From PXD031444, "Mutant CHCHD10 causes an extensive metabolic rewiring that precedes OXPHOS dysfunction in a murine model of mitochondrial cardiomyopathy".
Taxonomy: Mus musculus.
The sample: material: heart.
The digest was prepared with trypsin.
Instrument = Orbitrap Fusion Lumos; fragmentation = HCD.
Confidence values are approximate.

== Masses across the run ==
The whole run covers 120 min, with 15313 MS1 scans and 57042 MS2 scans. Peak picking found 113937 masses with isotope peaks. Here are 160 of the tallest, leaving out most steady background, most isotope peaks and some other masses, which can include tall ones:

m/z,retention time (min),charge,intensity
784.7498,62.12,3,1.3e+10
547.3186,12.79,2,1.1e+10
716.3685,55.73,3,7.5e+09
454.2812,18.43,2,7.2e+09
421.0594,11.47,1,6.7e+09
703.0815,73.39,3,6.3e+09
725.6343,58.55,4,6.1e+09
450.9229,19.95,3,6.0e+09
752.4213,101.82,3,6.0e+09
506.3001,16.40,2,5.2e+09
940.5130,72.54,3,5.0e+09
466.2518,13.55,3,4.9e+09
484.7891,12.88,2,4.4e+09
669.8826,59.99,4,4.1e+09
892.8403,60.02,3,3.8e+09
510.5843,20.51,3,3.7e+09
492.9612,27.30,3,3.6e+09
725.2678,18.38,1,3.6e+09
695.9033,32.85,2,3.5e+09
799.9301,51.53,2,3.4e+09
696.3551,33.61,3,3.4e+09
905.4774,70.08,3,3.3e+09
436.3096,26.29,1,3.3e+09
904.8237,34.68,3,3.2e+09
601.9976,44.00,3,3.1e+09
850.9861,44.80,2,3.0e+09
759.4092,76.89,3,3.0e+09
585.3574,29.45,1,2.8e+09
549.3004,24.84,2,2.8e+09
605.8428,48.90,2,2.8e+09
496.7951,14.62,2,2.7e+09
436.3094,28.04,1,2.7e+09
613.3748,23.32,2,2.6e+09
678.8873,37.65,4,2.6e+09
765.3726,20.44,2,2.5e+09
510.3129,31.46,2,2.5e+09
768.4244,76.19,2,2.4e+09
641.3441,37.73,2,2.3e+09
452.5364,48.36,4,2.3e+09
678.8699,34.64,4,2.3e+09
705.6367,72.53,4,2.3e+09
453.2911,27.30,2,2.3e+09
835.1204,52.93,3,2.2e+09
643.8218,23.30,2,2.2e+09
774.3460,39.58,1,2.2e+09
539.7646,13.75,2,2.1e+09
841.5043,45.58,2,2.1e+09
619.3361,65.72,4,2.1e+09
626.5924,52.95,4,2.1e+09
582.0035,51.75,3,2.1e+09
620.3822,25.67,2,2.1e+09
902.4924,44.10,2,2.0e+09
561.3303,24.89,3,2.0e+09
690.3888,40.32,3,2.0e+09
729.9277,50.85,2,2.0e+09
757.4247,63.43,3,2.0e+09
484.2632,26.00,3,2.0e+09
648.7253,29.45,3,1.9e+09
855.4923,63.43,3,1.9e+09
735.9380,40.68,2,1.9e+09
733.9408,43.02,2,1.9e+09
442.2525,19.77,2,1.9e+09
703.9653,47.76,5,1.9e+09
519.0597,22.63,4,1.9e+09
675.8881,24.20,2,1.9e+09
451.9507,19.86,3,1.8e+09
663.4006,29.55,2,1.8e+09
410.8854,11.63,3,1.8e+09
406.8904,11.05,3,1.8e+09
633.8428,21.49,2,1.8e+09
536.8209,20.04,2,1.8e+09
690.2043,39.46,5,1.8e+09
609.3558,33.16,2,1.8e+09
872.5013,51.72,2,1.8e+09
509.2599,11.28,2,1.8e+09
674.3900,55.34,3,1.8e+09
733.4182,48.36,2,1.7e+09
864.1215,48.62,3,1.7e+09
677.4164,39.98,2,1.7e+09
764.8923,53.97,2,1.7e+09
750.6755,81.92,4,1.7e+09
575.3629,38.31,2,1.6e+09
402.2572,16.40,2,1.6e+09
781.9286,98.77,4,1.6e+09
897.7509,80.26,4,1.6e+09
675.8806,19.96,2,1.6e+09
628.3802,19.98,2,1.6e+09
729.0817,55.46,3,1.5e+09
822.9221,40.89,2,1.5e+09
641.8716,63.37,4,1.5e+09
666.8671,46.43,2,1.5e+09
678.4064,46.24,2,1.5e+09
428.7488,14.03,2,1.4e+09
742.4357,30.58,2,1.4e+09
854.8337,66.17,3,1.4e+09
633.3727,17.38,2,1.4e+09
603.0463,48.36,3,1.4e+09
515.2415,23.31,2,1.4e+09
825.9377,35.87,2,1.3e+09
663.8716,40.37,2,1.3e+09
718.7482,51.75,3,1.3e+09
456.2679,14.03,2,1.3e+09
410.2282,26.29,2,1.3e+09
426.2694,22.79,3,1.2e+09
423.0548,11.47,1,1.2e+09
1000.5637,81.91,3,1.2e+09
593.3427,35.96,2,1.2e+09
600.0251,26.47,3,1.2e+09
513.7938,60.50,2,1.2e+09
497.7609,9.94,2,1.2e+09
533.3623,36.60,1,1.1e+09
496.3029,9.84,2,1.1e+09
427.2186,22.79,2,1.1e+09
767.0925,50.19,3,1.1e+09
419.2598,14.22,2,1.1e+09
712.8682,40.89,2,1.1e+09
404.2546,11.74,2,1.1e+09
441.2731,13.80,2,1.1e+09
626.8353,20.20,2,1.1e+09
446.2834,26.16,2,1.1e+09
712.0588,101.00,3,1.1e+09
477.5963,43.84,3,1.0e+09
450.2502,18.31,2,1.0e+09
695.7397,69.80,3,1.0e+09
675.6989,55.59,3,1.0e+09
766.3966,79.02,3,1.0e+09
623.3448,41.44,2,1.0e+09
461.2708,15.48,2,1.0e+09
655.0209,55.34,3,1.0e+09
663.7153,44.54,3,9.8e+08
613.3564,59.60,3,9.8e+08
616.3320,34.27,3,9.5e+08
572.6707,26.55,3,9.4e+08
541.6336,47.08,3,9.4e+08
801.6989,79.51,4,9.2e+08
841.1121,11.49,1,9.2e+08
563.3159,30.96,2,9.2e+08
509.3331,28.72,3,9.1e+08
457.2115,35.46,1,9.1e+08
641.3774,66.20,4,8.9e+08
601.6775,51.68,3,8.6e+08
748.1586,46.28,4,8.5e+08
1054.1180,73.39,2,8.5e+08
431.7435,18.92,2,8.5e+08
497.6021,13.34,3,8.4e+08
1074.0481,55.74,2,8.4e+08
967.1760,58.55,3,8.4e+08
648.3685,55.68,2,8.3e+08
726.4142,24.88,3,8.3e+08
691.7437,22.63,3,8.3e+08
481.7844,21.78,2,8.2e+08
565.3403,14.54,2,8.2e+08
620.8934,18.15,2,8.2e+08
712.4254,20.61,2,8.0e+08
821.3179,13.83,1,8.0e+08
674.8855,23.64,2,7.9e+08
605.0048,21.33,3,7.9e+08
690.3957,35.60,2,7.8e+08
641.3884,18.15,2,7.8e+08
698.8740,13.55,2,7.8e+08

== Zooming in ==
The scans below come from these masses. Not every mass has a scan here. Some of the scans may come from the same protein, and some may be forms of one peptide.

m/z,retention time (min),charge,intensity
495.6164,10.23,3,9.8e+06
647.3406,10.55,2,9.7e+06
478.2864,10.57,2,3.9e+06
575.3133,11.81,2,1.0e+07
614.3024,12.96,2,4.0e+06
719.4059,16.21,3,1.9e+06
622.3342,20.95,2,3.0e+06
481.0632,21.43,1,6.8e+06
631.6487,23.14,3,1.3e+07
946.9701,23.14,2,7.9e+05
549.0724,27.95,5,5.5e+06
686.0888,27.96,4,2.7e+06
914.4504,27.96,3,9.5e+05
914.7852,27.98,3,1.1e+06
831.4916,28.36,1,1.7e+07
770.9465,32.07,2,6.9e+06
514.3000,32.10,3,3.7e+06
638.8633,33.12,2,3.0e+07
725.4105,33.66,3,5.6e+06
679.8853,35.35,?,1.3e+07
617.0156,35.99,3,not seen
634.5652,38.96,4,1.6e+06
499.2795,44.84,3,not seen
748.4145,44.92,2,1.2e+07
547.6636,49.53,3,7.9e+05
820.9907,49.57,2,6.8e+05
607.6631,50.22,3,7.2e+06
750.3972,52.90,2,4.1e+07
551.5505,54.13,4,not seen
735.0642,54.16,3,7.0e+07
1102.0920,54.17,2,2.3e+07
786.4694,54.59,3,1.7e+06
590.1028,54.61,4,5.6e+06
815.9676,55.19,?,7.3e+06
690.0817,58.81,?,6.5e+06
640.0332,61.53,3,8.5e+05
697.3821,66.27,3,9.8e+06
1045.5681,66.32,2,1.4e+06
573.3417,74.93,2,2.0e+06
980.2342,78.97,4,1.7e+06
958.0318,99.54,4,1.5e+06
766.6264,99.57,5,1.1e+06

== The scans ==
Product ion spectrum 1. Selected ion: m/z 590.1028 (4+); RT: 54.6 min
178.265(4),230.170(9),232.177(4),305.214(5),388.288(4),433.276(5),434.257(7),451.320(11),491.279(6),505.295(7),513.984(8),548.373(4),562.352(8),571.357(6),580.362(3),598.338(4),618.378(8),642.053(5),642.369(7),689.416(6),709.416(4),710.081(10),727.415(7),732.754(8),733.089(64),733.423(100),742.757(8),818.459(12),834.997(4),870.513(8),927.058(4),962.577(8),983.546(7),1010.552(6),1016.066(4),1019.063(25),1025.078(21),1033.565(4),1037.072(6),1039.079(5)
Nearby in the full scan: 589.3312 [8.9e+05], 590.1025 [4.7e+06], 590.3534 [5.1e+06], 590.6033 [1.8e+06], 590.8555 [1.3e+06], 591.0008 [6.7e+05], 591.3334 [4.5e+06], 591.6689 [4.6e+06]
Best match: [TMTpro]-EAIAELEREK[TMTpro]EK[TMTpro] 0.99
Peak identities:
intact tag	305.214
y5^3	433.276
b1	434.257
y1	451.320
b2	505.295
y7^3	513.984
y2-H2O	562.352
y4^2	571.357
y2	580.362
b3	618.378
y11^3	642.053
b4	689.416
b5	818.459
y8^2	834.997
y9^2	870.513
y10^2	927.058
y11^2	962.577

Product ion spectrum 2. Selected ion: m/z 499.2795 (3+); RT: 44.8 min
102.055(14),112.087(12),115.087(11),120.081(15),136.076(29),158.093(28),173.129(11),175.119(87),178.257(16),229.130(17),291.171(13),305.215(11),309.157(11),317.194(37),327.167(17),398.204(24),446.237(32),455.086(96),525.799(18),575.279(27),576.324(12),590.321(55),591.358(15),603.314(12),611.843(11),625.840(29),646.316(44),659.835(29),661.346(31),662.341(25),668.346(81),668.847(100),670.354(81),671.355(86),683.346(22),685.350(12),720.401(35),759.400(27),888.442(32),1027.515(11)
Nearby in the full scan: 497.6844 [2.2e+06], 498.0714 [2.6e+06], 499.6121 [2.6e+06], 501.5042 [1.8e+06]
Best match: [TMTpro]-FRELAEEAAR 0.99
Peak identities:
immonium E	102.055
immonium R-NH3	112.087
immonium F	120.081
y1-NH3	158.093
y1	175.119
y2-NH3	229.130
intact tag	305.215
y3	317.194
y4	446.237
b6^2	525.799
y5	575.279
b7^2	590.321
b2-NH3	591.358
b8^2	625.840
y6	646.316
b3-NH3	720.401
y7	759.400
y8	888.442
y9-NH3	1027.515

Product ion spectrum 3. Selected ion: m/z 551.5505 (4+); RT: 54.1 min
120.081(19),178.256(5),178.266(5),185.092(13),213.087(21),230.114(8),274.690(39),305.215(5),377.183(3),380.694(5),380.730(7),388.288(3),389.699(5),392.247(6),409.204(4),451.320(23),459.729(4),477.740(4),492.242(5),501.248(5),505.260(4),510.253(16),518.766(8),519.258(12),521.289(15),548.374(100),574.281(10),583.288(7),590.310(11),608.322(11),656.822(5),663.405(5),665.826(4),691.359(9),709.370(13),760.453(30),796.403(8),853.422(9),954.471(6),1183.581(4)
Best match: [TMTpro]-SESTSGTTQFIPDPK[TMTpro] 0.99
Peak identities:
immonium F	120.081
internal PD-CO	185.092
internal PD	213.087
internal TQ	230.114
y2^2	274.690
intact tag	305.215
internal TQF	377.183
y4^2	380.730
b1	392.247
y1	451.320
b2	521.289
y2	548.374
b3-H2O	590.310
b3	608.322
y3	663.405
b4-H2O	691.359
b4	709.370
y4	760.453
b5	796.403
b6	853.422
b7	954.471
b9	1183.581

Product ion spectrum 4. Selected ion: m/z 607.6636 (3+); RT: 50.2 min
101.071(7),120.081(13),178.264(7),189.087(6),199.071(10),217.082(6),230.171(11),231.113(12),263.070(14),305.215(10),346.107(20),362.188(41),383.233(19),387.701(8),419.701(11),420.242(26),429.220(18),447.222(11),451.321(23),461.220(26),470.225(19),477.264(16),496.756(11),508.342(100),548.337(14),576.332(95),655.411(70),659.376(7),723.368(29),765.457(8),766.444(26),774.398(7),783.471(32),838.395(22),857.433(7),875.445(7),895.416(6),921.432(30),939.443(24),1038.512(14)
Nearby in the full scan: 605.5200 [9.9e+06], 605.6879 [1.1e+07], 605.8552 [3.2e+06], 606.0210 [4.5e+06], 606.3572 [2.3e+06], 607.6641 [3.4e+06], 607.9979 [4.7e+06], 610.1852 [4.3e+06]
Best match: [TMTpro]-N[Deamidated]GVM[Oxidation]DTVQFGK[TMTpro] 0.99
Peak identities:
immonium Q	101.071
immonium F	120.081
internal DT-CO	189.087
internal DT-H2O	199.071
internal DT	217.082
internal M[Oxidation]D	263.070
intact tag	305.215
b1	420.242
y1	451.321
b2	477.264
y2	508.342
a3	548.337
b3	576.332
y3	655.411
b4	723.368
y4-H2O	765.457
y4-NH3	766.444
b5-CH4SO	774.398
y4	783.471
b5	838.395
b6-CH4SO	875.445
b6-H2O	921.432
b6	939.443
b7	1038.512

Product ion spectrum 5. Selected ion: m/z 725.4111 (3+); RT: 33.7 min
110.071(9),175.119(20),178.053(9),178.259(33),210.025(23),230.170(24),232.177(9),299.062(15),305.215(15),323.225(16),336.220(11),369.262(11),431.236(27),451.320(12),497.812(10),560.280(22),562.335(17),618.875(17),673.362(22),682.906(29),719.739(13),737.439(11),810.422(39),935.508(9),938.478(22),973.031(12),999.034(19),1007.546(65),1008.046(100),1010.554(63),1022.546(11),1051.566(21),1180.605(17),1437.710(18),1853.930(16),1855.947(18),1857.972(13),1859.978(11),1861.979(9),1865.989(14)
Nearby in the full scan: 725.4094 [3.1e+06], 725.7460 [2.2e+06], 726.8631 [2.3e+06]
Best match: [TMTpro]-K[TMTpro]QEELQHLEQQR 0.99
Peak identities:
immonium H	110.071
y1	175.119
intact tag	305.215
b1^2	369.262
y3	431.236
b3^2	497.812
y4	560.280
b4^2	562.335
b5^2	618.875
y5	673.362
b6^2	682.906
precursor-NH3^3	719.739
y6	810.422
y7	938.478
y8	1051.566
y9	1180.605
y11	1437.710

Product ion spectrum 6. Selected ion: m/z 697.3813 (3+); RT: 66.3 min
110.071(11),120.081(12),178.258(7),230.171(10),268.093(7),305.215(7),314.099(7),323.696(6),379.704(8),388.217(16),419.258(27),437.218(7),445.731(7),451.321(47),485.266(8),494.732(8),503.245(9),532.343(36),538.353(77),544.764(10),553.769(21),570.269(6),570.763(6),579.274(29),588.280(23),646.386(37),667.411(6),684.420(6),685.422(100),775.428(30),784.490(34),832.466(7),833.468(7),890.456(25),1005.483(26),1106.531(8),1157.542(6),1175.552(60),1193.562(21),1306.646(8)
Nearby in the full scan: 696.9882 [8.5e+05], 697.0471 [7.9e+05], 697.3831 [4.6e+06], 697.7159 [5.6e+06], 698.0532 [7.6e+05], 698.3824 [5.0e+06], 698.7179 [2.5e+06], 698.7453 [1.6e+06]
Best match: [TMTpro]-NLNEDDTSLVFSK[TMTpro] 0.99
Peak identities:
immonium F	120.081
intact tag	305.215
b1	419.258
y1	451.321
b2	532.343
y2	538.353
b3	646.386
y3-H2O	667.411
y3	685.422
b4	775.428
y4	784.490
b5	890.456
b6	1005.483
b7	1106.531
b8-H2O	1175.552
b8	1193.562
b9	1306.646

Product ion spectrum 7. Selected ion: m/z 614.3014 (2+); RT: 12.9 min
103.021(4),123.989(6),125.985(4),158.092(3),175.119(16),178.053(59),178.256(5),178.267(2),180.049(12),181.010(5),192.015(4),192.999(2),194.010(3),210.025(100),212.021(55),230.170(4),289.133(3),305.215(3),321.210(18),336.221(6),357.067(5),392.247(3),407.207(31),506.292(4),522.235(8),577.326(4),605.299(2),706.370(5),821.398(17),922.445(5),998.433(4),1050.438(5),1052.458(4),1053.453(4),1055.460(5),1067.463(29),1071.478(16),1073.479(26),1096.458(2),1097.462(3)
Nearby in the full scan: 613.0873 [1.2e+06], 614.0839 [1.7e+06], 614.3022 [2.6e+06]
Best match: [TMTpro]-SNAEDTMR 0.99
Peak identities:
y1-NH3	158.092
y1	175.119
y2-NH3	289.133
intact tag	305.215
b1	392.247
y3	407.207
b2	506.292
y4	522.235
b3	577.326
precursor-H2O^2	605.299
b4	706.370
b5	821.398
b6	922.445

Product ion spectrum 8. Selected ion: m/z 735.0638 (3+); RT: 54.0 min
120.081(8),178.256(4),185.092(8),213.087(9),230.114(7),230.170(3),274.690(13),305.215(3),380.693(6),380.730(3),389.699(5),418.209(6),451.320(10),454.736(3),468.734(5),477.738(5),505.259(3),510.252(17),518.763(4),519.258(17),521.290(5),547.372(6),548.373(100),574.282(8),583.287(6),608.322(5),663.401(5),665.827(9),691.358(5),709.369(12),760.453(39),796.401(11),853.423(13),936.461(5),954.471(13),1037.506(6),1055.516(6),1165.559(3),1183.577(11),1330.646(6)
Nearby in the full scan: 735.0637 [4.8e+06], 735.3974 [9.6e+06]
Same neutral mass as scan 3, in a different charge state and at about the same time. Recurring here: scan 3's b7, b9, y1, y2, y2^2, y3, y4 and y4^2.
Best match: [TMTpro]-SESTSGTTQFIPDPK[TMTpro] 0.99
Peak identities:
immonium F	120.081
internal PD-CO	185.092
internal PD	213.087
internal TQ	230.114
y2^2	274.690
intact tag	305.215
y4^2	380.730
y1	451.320
b2	521.290
y2	548.373
b3	608.322
y3	663.401
b4-H2O	691.358
b4	709.369
y4	760.453
b5	796.401
b6	853.423
b7-H2O	936.461
b7	954.471
b8-H2O	1037.506
b8	1055.516
b9-H2O	1165.559
b9	1183.577
b10	1330.646

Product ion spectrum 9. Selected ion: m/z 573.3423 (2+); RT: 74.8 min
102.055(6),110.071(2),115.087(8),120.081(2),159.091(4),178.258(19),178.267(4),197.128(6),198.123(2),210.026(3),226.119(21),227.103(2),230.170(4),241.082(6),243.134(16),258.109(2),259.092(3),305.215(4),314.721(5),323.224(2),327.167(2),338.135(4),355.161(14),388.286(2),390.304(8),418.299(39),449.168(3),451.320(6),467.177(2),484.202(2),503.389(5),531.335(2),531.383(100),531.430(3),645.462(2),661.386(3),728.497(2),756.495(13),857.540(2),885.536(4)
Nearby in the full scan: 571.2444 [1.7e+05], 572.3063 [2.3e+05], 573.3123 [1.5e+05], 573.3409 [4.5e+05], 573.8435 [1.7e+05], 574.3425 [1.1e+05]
Best match: [TMTpro]-LLPQEEL 0.35 or other 0.65
Peak identities:
immonium E	102.055
internal PQ-CO	198.123
internal PQ	226.119
internal EE-H2O	241.082
y2-H2O	243.134
internal QE	258.109
internal EE	259.092
intact tag	305.215
internal PQE	355.161
a1	390.304
b1	418.299
internal PQEE	484.202
a2	503.389
b2	531.383
a4	728.497
b4	756.495
a5	857.540
b5	885.536

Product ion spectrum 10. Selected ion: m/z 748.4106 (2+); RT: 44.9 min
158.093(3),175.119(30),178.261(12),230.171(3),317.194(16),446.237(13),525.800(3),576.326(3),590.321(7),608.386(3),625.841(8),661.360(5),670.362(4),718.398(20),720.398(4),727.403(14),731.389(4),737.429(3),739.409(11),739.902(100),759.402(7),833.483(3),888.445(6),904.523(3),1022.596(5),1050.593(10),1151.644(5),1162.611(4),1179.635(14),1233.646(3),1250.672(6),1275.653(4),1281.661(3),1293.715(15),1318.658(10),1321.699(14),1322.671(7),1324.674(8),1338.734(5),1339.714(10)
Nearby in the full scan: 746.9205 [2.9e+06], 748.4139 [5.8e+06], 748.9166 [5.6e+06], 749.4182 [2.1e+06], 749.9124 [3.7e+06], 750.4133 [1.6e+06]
Same neutral mass as scan 2, at another charge and at about the same time. Recurring here: scan 2's b6^2, b7^2, b8^2, y1, y3, y4, y7 and y8.
Best match: [TMTpro]-FRELAEEAAR 0.90
Peak identities:
y1-NH3	158.093
y1	175.119
y3	317.194
y4	446.237
b6^2	525.800
b7^2	590.321
b2	608.386
b8^2	625.841
b9^2	661.360
b3-NH3	720.398
b3	737.429
precursor-H2O^2	739.409
precursor-NH3^2	739.902
y7	759.402
b4-NH3	833.483
y8	888.445
b5-NH3	904.523
a6	1022.596
b6	1050.593
a7	1151.644
b7-NH3	1162.611
b7	1179.635
b8-NH3	1233.646
b8	1250.672
a9	1293.715
b9	1321.699

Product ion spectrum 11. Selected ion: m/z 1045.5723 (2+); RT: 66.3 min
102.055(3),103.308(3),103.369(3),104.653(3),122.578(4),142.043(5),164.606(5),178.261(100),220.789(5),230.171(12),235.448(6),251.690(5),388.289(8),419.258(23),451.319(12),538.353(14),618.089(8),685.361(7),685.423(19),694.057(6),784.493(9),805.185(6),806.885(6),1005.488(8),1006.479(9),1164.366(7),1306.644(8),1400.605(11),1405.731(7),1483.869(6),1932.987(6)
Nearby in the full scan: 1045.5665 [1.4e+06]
Same neutral mass as scan 6, at another charge and at about the same time. The peaks in common include that scan's b1, b6, b9, y1, y2, y3 and y4.
Best match: [TMTpro]-NLNEDDTSLVFSK[TMTpro] 0.99
Peak identities:
immonium E	102.055
b1	419.258
y1	451.319
y2	538.353
y3	685.423
y4	784.493
b6	1005.488
b9	1306.644
b10	1405.731

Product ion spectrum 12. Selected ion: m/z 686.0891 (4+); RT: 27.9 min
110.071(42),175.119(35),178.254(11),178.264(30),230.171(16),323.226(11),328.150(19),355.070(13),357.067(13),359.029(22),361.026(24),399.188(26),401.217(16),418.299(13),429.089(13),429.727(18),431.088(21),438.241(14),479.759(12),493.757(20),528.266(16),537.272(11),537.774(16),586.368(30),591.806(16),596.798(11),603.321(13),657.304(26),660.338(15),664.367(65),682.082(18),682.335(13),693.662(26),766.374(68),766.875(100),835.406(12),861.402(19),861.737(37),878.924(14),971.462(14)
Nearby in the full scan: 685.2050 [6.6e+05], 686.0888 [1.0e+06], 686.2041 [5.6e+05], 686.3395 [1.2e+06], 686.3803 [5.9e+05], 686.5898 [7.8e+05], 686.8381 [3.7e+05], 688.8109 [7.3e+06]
Best match: [TMTpro]-LMDHGQSHPDDK[TMTpro]DMYSTR 0.99
Peak identities:
immonium H	110.071
y1	175.119
b4^2	401.217
b1	418.299
b5^2	429.727
b6^2	493.757
b7-H2O^2	528.266
b7^2	537.272
b8-H2O^2	596.798
y5	657.304
y8^2	660.338
b3	664.367
y10^2	766.374
y10^2+i	766.875

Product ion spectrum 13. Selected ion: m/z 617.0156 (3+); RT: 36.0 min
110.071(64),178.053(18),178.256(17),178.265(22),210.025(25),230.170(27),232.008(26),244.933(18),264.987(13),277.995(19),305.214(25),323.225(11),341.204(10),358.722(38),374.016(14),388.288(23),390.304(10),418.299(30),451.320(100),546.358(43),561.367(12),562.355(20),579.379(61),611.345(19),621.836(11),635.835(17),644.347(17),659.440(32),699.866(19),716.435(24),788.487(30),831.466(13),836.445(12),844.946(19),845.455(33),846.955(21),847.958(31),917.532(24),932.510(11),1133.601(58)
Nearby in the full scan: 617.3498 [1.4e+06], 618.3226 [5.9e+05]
Best match: [TMTpro]-LQLEETDHQK[TMTpro] 0.99
Peak identities:
immonium H	110.071
intact tag	305.214
y3^2	358.722
a1	390.304
b1	418.299
y1	451.320
b2	546.358
y2-H2O	561.367
y2-NH3	562.355
y2	579.379
precursor-NH3^3	611.345
b8^2	635.835
b3	659.440
b9^2	699.866
y3	716.435
b4	788.487
y4	831.466
b5	917.532
y5	932.510
b7	1133.601

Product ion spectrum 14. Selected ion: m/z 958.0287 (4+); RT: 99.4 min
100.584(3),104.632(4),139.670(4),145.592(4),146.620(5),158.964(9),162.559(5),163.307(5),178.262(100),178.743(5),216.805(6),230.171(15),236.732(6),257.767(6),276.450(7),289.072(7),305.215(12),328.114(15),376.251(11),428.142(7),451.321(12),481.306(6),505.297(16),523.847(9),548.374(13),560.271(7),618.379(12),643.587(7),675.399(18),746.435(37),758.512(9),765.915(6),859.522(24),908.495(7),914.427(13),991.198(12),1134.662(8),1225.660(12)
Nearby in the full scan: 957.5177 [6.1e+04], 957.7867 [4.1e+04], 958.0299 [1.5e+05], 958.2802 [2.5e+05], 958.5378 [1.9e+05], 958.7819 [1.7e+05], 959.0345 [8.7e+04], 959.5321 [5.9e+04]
Best match: [TMTpro]-AELGALPDDFIDSLEK[TMTpro]TDEDK[TMTpro]YK[TMTpro] 0.90
Peak identities:
intact tag	305.215
internal PDD	328.114
b1	376.251
y1	451.321
b2	505.297
y3^2	523.847
b3	618.379
b4	675.399
b5	746.435
b6	859.522
y11^2	1134.662

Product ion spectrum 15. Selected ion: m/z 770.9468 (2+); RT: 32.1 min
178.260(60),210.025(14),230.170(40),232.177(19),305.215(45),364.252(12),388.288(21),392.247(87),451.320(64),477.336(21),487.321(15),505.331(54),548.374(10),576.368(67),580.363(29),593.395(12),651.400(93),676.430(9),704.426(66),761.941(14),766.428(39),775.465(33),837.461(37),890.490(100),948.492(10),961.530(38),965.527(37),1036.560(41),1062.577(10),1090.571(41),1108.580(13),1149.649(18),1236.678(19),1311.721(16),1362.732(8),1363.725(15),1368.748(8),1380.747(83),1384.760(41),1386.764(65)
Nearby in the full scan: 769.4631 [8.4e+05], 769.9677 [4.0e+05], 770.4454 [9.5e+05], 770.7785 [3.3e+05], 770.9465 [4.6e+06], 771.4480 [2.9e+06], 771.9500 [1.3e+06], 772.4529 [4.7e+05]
Best match: [TMTpro]-SLAQADAEK[TMTpro] 0.99
Peak identities:
intact tag	305.215
a1	364.252
b1	392.247
y1	451.320
a2	477.336
b2-H2O	487.321
b2	505.331
a3	548.374
b3	576.368
y2	580.363
y3	651.400
a4	676.430
b4	704.426
precursor-H2O^2	761.941
y4	766.428
b5	775.465
y5	837.461
b6	890.490
y6-NH3	948.492
b7	961.530
y6	965.527
y7	1036.560
a8	1062.577
b8	1090.571
y8	1149.649

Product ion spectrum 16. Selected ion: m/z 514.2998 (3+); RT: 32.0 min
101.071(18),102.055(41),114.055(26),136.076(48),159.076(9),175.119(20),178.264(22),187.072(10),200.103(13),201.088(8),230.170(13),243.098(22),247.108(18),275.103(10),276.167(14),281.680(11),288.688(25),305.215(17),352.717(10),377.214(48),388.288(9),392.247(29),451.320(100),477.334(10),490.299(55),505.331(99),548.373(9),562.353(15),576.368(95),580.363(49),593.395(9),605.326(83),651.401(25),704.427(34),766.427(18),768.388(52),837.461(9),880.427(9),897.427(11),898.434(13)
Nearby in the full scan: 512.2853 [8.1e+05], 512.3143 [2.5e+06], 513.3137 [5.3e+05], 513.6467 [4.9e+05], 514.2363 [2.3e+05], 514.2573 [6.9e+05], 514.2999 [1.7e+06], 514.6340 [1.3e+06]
The same neutral mass as scan 15, at another charge and at about the same time. Recurring here: scan 15's b2, b3, b4, y1, y2, y3, y4 and y5.
Best match: [TMTpro]-SLAQADAEK[TMTpro] 0.99
Peak identities:
immonium Q	101.071
immonium E	102.055
internal AD-CO	159.076
internal AD	187.072
internal AQ	200.103
internal AE	201.088
y2-H2O^2	281.680
intact tag	305.215
b1	392.247
y1	451.320
a2	477.334
b2	505.331
a3	548.373
y2-H2O	562.353
b3	576.368
y2	580.363
y3	651.401
b4	704.427
y4	766.427
y5	837.461

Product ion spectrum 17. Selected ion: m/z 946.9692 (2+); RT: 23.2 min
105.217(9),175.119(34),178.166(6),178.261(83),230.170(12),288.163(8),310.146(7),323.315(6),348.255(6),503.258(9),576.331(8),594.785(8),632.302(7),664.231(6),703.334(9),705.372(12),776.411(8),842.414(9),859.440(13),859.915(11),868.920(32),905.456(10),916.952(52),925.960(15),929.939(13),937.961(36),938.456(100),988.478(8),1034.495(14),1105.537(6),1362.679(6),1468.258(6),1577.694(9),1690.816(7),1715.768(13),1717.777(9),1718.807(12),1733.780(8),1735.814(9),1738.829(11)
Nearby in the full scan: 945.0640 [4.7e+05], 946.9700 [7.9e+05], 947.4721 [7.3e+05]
Best match: [TMTpro]-AAEEAEEAREQAER 0.99
Peak identities:
y1	175.119
a1	348.255
y4	503.258
b3	576.331
y10^2	594.785
y5	632.302
b4	705.372
b5	776.411
y7-NH3	842.414
y7	859.440
b13^2	859.915
b6	905.456
precursor-H2O^2	937.961
precursor-NH3^2	938.456
y8	988.478
b7	1034.495
b8	1105.537
a13	1690.816
b13	1718.807

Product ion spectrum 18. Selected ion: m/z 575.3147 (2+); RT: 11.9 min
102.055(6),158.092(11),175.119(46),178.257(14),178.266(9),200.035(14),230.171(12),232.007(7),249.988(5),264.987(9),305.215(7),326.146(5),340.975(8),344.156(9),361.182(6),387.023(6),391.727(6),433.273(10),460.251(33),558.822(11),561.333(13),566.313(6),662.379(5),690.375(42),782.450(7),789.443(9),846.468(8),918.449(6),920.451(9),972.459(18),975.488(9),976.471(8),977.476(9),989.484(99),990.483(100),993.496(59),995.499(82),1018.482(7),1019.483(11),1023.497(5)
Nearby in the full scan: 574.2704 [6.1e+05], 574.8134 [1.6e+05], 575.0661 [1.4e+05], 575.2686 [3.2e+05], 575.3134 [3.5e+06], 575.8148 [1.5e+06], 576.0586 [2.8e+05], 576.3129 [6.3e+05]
Best match: [TMTpro]-GAQEVGER 0.99
Peak identities:
immonium E	102.055
y1-NH3	158.092
y1	175.119
intact tag	305.215
y3-NH3	344.156
y3	361.182
b2	433.273
y4	460.251
b3	561.333
precursor-H2O^2	566.313
a4	662.379
b4	690.375
b5	789.443
b6	846.468

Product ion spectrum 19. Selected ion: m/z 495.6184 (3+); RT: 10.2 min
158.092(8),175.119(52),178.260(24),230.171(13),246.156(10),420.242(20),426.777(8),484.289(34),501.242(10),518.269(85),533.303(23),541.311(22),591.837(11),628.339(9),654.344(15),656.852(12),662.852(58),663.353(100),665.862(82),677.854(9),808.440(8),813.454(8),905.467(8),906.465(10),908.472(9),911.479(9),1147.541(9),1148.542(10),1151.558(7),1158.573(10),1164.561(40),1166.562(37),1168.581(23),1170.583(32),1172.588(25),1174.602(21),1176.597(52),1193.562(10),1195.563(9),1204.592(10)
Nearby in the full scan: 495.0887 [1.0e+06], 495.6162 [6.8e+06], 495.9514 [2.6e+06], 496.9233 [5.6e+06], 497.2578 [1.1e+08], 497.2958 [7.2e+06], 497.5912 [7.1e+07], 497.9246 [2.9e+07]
Best match: [TMTpro]-DK[TMTpro]DNTQR 0.99
Peak identities:
y1-NH3	158.092
y1	175.119
b1	420.242
b2^2	426.777
b3^2	484.289
y4-NH3	501.242
y4	518.269
y6^2	533.303
b4^2	541.311
b5^2	591.837

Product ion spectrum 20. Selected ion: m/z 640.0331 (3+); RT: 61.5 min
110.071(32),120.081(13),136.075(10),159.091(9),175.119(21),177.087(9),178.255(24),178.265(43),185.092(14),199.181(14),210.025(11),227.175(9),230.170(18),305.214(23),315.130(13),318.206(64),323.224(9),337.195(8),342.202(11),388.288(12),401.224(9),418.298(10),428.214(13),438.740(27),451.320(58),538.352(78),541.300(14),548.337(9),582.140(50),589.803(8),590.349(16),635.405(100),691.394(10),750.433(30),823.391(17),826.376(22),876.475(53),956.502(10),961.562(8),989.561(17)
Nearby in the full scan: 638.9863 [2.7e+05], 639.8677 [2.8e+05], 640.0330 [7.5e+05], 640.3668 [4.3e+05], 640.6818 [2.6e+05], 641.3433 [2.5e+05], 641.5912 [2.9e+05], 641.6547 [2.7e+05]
Best match: LLDAQLSTGGIVDPSK[TMTpro] 0.99
Peak identities:
internal PS	185.092
a2	199.181
b2	227.175
intact tag	305.214
internal DAQ	315.130
y3^2	318.206
b3	342.202
internal LDAQ	428.214
y1	451.320
y2	538.352
b5	541.300
y3	635.405
y4	750.433
b10	956.502

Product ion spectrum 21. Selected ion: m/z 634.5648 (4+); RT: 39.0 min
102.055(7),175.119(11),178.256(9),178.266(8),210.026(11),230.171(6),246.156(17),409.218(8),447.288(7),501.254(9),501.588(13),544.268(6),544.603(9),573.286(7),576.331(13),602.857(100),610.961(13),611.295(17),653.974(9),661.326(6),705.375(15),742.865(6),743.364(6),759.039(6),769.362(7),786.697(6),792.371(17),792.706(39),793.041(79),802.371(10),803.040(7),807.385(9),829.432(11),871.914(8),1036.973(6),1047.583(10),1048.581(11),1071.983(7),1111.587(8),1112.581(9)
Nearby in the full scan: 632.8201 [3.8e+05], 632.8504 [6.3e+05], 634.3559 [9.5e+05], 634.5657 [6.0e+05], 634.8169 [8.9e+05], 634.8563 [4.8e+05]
Relative to scan 17, the neutral mass is about 642.31 Da heavier. Recurring here: scan 17's b3, b4 and y1.
Best match: [TMTpro]-AAEEAEEAREQAEREAAQSR 0.90
Peak identities:
immonium E	102.055
y1	175.119
y7^2	409.218
b2	447.288
y13^3	501.254
y13^3+i	501.588
y14^3	544.268
y14^3+i	544.603
y10^2	573.286
b3	576.331
y16^3	610.961
y16^3+i	611.295
y17^3	653.974
y6	661.326
b4	705.375
y13-NH3^2	742.865
y13-NH3^2+i	743.364
y14-NH3^2	807.385
y15-NH3^2	871.914
y19-NH3^2	1071.983

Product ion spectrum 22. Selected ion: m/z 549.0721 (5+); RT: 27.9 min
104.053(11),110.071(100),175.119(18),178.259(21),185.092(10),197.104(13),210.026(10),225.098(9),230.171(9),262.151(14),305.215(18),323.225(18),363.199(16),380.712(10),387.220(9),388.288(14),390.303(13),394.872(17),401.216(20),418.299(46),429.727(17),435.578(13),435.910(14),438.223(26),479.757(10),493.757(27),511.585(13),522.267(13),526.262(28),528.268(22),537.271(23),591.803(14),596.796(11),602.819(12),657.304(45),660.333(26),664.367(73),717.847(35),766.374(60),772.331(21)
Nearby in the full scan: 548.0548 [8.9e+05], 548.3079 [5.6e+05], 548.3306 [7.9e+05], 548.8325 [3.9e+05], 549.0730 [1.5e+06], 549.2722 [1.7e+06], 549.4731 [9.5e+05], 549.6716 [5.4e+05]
The same neutral mass as scan 12, at another charge and at about the same time. Recurring here: scan 12's b4^2, b5^2, b6^2, b7^2, y1, y5, y8^2 and y10^2.
Best match: [TMTpro]-LMDHGQSHPDDK[TMTpro]DMYSTR 0.99
Peak identities:
immonium M	104.053
immonium H	110.071
y1	175.119
internal SH-CO	197.104
internal SH	225.098
intact tag	305.215
y3	363.199
a1	390.303
b4^2	401.216
b1	418.299
b5^2	429.727
b6^2	493.757
y4	526.262
b7-H2O^2	528.268
b7^2	537.271
b8-H2O^2	596.796
y7^2	602.819
y5	657.304
y8^2	660.333
b3	664.367
y9^2	717.847
y10^2	766.374
y6	772.331

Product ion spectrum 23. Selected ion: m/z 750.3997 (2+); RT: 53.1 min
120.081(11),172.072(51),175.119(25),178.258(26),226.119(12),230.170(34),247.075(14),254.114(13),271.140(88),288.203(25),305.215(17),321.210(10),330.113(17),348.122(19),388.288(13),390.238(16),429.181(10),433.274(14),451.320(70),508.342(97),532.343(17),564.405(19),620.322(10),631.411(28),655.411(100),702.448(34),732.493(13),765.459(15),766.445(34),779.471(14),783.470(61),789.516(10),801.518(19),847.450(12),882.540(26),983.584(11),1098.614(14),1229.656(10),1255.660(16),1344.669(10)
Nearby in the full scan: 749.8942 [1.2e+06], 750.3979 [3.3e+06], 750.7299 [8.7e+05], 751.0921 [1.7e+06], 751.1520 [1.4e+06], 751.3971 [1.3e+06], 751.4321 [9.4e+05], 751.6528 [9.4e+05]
Relative to scan 4, the neutral mass is about 321.18 Da lighter. Recurring here: scan 4's y1, y2, y3 and y4.
Best match: NGVMDTVQFGK[TMTpro] 0.99
Peak identities:
immonium F	120.081
b2	172.072
internal MD	247.075
b3-NH3	254.114
b3	271.140
intact tag	305.215
internal MDT-H2O	330.113
internal MDT	348.122
y1	451.320
y2	508.342
y3	655.411
y4-H2O	765.459
y4-NH3	766.445
y4	783.470
y5	882.540
y6	983.584
y7	1098.614
y8	1229.656

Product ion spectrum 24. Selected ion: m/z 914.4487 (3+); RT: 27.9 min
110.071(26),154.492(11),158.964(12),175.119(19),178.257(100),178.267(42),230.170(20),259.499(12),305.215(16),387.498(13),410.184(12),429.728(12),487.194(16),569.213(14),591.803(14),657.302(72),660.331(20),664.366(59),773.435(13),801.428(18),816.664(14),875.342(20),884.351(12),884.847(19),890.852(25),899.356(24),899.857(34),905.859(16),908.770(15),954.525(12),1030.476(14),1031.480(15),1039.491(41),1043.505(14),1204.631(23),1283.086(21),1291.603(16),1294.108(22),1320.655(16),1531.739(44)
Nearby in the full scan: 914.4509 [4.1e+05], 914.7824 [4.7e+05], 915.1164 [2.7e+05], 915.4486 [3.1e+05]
The same neutral mass as scan 22, at another charge and at about the same time. Recurring here: that scan's b3, b5^2, y1, y5 and y8^2.
Best match: [TMTpro]-LMDHGQSHPDDK[TMTpro]DMYSTR 0.90
Peak identities:
immonium H	110.071
y1	175.119
intact tag	305.215
b5^2	429.728
y5	657.302
y8^2	660.331
b3	664.366
a4	773.435
b4	801.428
precursor-NH3^3	908.770
y15-H2O^2	1030.476
y15^2	1039.491
y7	1204.631
y10	1531.739

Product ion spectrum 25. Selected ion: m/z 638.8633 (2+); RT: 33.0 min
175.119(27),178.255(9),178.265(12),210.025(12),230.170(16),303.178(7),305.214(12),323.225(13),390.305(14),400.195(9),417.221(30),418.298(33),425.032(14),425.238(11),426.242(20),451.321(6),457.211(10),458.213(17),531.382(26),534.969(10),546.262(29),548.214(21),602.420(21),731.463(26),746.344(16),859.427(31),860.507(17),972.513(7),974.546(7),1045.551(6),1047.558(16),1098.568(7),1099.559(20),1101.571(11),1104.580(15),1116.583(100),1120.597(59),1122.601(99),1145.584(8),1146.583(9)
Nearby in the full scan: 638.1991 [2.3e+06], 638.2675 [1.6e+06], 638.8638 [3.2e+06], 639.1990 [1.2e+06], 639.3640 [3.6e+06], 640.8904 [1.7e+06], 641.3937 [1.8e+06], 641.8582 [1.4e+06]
Best match: [TMTpro]-LLAEENQR 0.99
Peak identities:
y1	175.119
y2	303.178
intact tag	305.214
a1	390.305
y3-NH3	400.195
y3	417.221
b1	418.298
b2	531.382
y4	546.262
b3	602.420
b4	731.463
y6	746.344
y7	859.427
b5	860.507
b6	974.546

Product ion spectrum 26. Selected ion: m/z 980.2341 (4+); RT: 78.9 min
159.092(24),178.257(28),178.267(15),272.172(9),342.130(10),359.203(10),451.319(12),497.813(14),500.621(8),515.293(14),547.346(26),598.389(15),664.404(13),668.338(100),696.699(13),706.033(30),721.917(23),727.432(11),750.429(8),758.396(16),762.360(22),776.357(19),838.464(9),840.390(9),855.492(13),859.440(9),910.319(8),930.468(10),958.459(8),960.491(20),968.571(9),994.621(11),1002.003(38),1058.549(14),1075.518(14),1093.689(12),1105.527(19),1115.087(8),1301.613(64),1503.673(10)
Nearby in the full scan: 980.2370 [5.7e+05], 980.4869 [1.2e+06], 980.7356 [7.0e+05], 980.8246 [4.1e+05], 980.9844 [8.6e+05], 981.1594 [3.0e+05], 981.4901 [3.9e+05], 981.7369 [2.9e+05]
Best match: [TMTpro]-K[TMTpro]QEVPHDGPMC[Carbamidomethyl]DLLWSDPEDTTGWGVSPR 0.99
Peak identities:
immonium W	159.092
y2	272.172
internal DPE	342.130
y3	359.203
b3^2	497.813
b8^3	500.621
y5	515.293
b4^2	547.346
b6^2	664.404
b12^3	668.338
b13^3	706.033
b7^2	721.917
b8^2	750.429
y7	758.396
y8	859.440
y17^2	958.459
y9	960.491
b3	994.621
b12^2	1002.003
b13^2	1058.549
y10	1075.518
b4	1093.689
b14^2	1115.087
y12	1301.613
y14	1503.673

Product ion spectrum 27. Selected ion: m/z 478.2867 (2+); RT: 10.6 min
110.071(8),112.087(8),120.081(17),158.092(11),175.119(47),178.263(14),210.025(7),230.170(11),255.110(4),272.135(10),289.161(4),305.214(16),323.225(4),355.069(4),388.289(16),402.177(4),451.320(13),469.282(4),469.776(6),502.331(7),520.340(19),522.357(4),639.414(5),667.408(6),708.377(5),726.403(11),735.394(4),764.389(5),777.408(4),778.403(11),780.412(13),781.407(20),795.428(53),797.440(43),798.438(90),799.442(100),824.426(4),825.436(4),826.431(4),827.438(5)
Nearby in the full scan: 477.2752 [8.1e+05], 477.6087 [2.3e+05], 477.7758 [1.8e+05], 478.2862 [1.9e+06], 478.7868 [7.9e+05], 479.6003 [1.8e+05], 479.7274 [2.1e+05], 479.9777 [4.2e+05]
Best match: no confident match

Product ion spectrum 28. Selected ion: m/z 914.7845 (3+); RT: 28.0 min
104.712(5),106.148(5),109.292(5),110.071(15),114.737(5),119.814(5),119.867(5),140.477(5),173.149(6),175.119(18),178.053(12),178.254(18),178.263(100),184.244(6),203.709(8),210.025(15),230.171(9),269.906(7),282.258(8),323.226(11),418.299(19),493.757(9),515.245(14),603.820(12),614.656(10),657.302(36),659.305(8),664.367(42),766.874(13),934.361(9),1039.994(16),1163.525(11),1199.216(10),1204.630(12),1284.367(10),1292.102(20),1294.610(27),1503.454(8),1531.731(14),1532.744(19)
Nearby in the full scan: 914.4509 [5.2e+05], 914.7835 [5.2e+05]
Best match: [TMTpro]-LMDHGQSHPDDK[TMTpro]DMYSTR at M+1 0.90
Peak identities:
immonium H	110.071
y1	175.119
b1	418.299
b6^2	493.757
y5	657.302
b3	664.367
y7	1204.630
y10	1531.731
y10+i	1532.744

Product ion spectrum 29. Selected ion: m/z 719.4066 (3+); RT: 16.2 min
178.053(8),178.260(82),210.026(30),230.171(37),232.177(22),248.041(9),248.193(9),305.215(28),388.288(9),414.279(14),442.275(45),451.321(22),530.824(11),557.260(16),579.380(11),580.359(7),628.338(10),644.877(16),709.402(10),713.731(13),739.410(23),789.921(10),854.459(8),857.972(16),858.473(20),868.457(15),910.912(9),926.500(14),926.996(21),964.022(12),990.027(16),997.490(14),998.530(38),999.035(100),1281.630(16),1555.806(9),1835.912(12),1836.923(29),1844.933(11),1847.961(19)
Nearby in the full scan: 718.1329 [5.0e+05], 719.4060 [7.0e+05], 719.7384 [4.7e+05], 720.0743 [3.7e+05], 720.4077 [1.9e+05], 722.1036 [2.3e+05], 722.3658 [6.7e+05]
Best match: [TMTpro]-HGEK[TMTpro]VEEC[Carbamidomethyl]QK[TMTpro] 0.99
Peak identities:
intact tag	305.215
a1	414.279
b1	442.275
y1	451.321
b4^2	530.824
y2	579.380
b5^2	580.359
b3	628.338
b6^2	644.877
b7^2	709.402
precursor-NH3^3	713.731
y3	739.410
y9^2	857.972
y9^2+i	858.473
y4	868.457
y5	997.490

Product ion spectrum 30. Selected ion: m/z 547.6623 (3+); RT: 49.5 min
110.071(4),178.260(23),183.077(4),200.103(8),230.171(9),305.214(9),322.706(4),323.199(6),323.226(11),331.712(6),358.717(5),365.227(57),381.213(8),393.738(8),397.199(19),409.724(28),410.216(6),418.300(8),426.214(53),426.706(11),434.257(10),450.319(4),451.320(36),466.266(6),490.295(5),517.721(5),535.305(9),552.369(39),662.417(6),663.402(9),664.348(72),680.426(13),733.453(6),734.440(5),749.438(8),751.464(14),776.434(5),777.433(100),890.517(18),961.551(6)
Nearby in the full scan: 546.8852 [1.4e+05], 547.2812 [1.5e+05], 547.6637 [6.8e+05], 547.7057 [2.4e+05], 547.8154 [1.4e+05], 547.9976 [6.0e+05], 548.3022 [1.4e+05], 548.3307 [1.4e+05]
Best match: [TMTpro]-TEELIAQTK[TMTpro] 0.99
Peak identities:
internal AQ	200.103
intact tag	305.214
y3-H2O^2	331.712
y1	451.320
b2	535.305
y2	552.369
y3-H2O	662.417
y3-NH3	663.402
b3	664.348
y3	680.426
y4-H2O	733.453
y4-NH3	734.440
a4	749.438
y4	751.464
b4	777.433
b5	890.517
b6	961.551

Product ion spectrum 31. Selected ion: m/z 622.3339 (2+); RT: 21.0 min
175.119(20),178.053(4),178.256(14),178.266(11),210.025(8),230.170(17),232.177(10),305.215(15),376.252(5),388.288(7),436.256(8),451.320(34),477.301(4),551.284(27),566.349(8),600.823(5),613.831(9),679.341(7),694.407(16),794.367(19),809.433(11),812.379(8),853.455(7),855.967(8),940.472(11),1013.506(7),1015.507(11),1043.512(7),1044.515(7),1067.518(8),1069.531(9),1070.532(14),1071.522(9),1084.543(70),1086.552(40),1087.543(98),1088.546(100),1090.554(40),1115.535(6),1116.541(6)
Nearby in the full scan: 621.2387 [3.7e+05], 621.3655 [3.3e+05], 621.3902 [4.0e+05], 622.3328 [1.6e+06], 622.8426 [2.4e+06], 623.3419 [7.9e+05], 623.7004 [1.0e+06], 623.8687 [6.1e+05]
Best match: [TMTpro]-ATFTNTER 0.90
Peak identities:
y1	175.119
intact tag	305.215
b1	376.252
b2	477.301
precursor-NH3^2	613.831
b7	1069.531

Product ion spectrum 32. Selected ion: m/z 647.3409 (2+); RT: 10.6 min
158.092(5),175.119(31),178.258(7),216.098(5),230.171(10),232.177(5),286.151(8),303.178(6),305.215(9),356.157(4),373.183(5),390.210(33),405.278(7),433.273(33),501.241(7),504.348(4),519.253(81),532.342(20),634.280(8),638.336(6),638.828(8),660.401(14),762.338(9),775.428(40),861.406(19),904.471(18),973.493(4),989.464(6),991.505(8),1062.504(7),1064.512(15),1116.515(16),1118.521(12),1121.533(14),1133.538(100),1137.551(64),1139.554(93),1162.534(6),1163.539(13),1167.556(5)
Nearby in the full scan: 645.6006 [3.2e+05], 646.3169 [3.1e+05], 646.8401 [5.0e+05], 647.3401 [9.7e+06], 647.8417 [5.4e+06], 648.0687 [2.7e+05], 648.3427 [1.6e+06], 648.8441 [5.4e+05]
Best match: [TMTpro]-QVQDESQR 0.99
Peak identities:
y1-NH3	158.092
y1	175.119
internal SQ	216.098
y2-NH3	286.151
y2	303.178
intact tag	305.215
y3-NH3	373.183
y3	390.210
a1	405.278
b1	433.273
y4-H2O	501.241
a2	504.348
y4	519.253
b2	532.342
y5	634.280
precursor-H2O^2	638.336
precursor-NH3^2	638.828
b3	660.401
y6	762.338
b4	775.428
y7	861.406
b5	904.471
b6-H2O	973.493
b6	991.505

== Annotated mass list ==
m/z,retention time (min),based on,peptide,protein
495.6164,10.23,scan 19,[TMTpro]-DK[TMTpro]DNTQR,Plec
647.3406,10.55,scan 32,[TMTpro]-QVQDESQR,Plec
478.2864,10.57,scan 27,not assigned,-
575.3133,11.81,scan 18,[TMTpro]-GAQEVGER,Plec
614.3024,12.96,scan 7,[TMTpro]-SNAEDTMR,Plec
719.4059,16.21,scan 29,[TMTpro]-HGEK[TMTpro]VEEC[Carbamidomethyl]QK[TMTpro],Plec
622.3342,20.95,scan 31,[TMTpro]-ATFTNTER,Abca9
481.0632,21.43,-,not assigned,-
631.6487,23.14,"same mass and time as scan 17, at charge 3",[TMTpro]-AAEEAEEAREQAER,Plec
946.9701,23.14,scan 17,[TMTpro]-AAEEAEEAREQAER,Plec
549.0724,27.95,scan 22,[TMTpro]-LMDHGQSHPDDK[TMTpro]DMYSTR,Apool
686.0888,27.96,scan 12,[TMTpro]-LMDHGQSHPDDK[TMTpro]DMYSTR,Apool
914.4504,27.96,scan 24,[TMTpro]-LMDHGQSHPDDK[TMTpro]DMYSTR,Apool
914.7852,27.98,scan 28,[TMTpro]-LMDHGQSHPDDK[TMTpro]DMYSTR at M+1,Apool
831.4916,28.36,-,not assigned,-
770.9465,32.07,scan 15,[TMTpro]-SLAQADAEK[TMTpro],Plec
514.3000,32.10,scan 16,[TMTpro]-SLAQADAEK[TMTpro],Plec
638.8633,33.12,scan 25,[TMTpro]-LLAEENQR,Plec
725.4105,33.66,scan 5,[TMTpro]-K[TMTpro]QEELQHLEQQR,Plec
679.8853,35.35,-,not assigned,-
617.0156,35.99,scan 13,[TMTpro]-LQLEETDHQK[TMTpro],Plec
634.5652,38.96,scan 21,[TMTpro]-AAEEAEEAREQAEREAAQSR,Plec
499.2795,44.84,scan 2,[TMTpro]-FRELAEEAAR,Plec
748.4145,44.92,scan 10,[TMTpro]-FRELAEEAAR,Plec
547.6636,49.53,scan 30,[TMTpro]-TEELIAQTK[TMTpro],Nln
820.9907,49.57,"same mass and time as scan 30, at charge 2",[TMTpro]-TEELIAQTK[TMTpro],Nln
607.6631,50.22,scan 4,[TMTpro]-N[Deamidated]GVM[Oxidation]DTVQFGK[TMTpro],Apool
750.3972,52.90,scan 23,NGVMDTVQFGK[TMTpro],Apool
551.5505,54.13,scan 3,[TMTpro]-SESTSGTTQFIPDPK[TMTpro],Apool
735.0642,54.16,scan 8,[TMTpro]-SESTSGTTQFIPDPK[TMTpro],Apool
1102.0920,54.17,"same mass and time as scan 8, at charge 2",[TMTpro]-SESTSGTTQFIPDPK[TMTpro],Apool
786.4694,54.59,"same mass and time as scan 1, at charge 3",[TMTpro]-EAIAELEREK[TMTpro]EK[TMTpro],Plec
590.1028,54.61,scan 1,[TMTpro]-EAIAELEREK[TMTpro]EK[TMTpro],Plec
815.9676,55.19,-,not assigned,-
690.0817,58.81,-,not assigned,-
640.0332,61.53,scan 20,LLDAQLSTGGIVDPSK[TMTpro],Plec
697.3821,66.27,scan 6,[TMTpro]-NLNEDDTSLVFSK[TMTpro],Nln
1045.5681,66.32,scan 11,[TMTpro]-NLNEDDTSLVFSK[TMTpro],Nln
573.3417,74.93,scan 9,[TMTpro]-LLPQEEL (only a guess),"Abca9 (or a close relative), if the peptide is right"
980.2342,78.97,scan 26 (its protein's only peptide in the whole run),[TMTpro]-K[TMTpro]QEVPHDGPMC[Carbamidomethyl]DLLWSDPEDTTGWGVSPR,Ppp4c (rests on one peptide)
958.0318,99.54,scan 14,[TMTpro]-AELGALPDDFIDSLEK[TMTpro]TDEDK[TMTpro]YK[TMTpro],Nln
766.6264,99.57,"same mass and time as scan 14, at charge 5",[TMTpro]-AELGALPDDFIDSLEK[TMTpro]TDEDK[TMTpro]YK[TMTpro],Nln

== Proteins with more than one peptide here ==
- Scans 1, 2, 5, 7, 10, 13, 15, 16, 17, 18, 19, 20, 21, 25, 29 and 32: 14 peptides of Plectin (Plec, Q9QXS1). These scans cover residues 1300-1307, 1406-1415, 1647-1654, 1801-1809, 1941-1950, 2098-2105, 2234-2253, 2338-2347, 2403-2409, 2595-2606, 2714-2725, 2731-2738 and 3277-3292 of its 4691 residues.
- Scans 3, 4, 8, 12, 22, 23, 24 and 28: 3 peptides of MICOS complex subunit Mic27 (Apool, Q78IK4). These scans cover residues 88-98 and 232-264 of its 265 residues.
- Scans 6, 11, 14 and 30: 3 peptides of Neurolysin, mitochondrial (Nln, Q91YP2). These scans cover residues 61-69 and 205-240 of its 704 residues.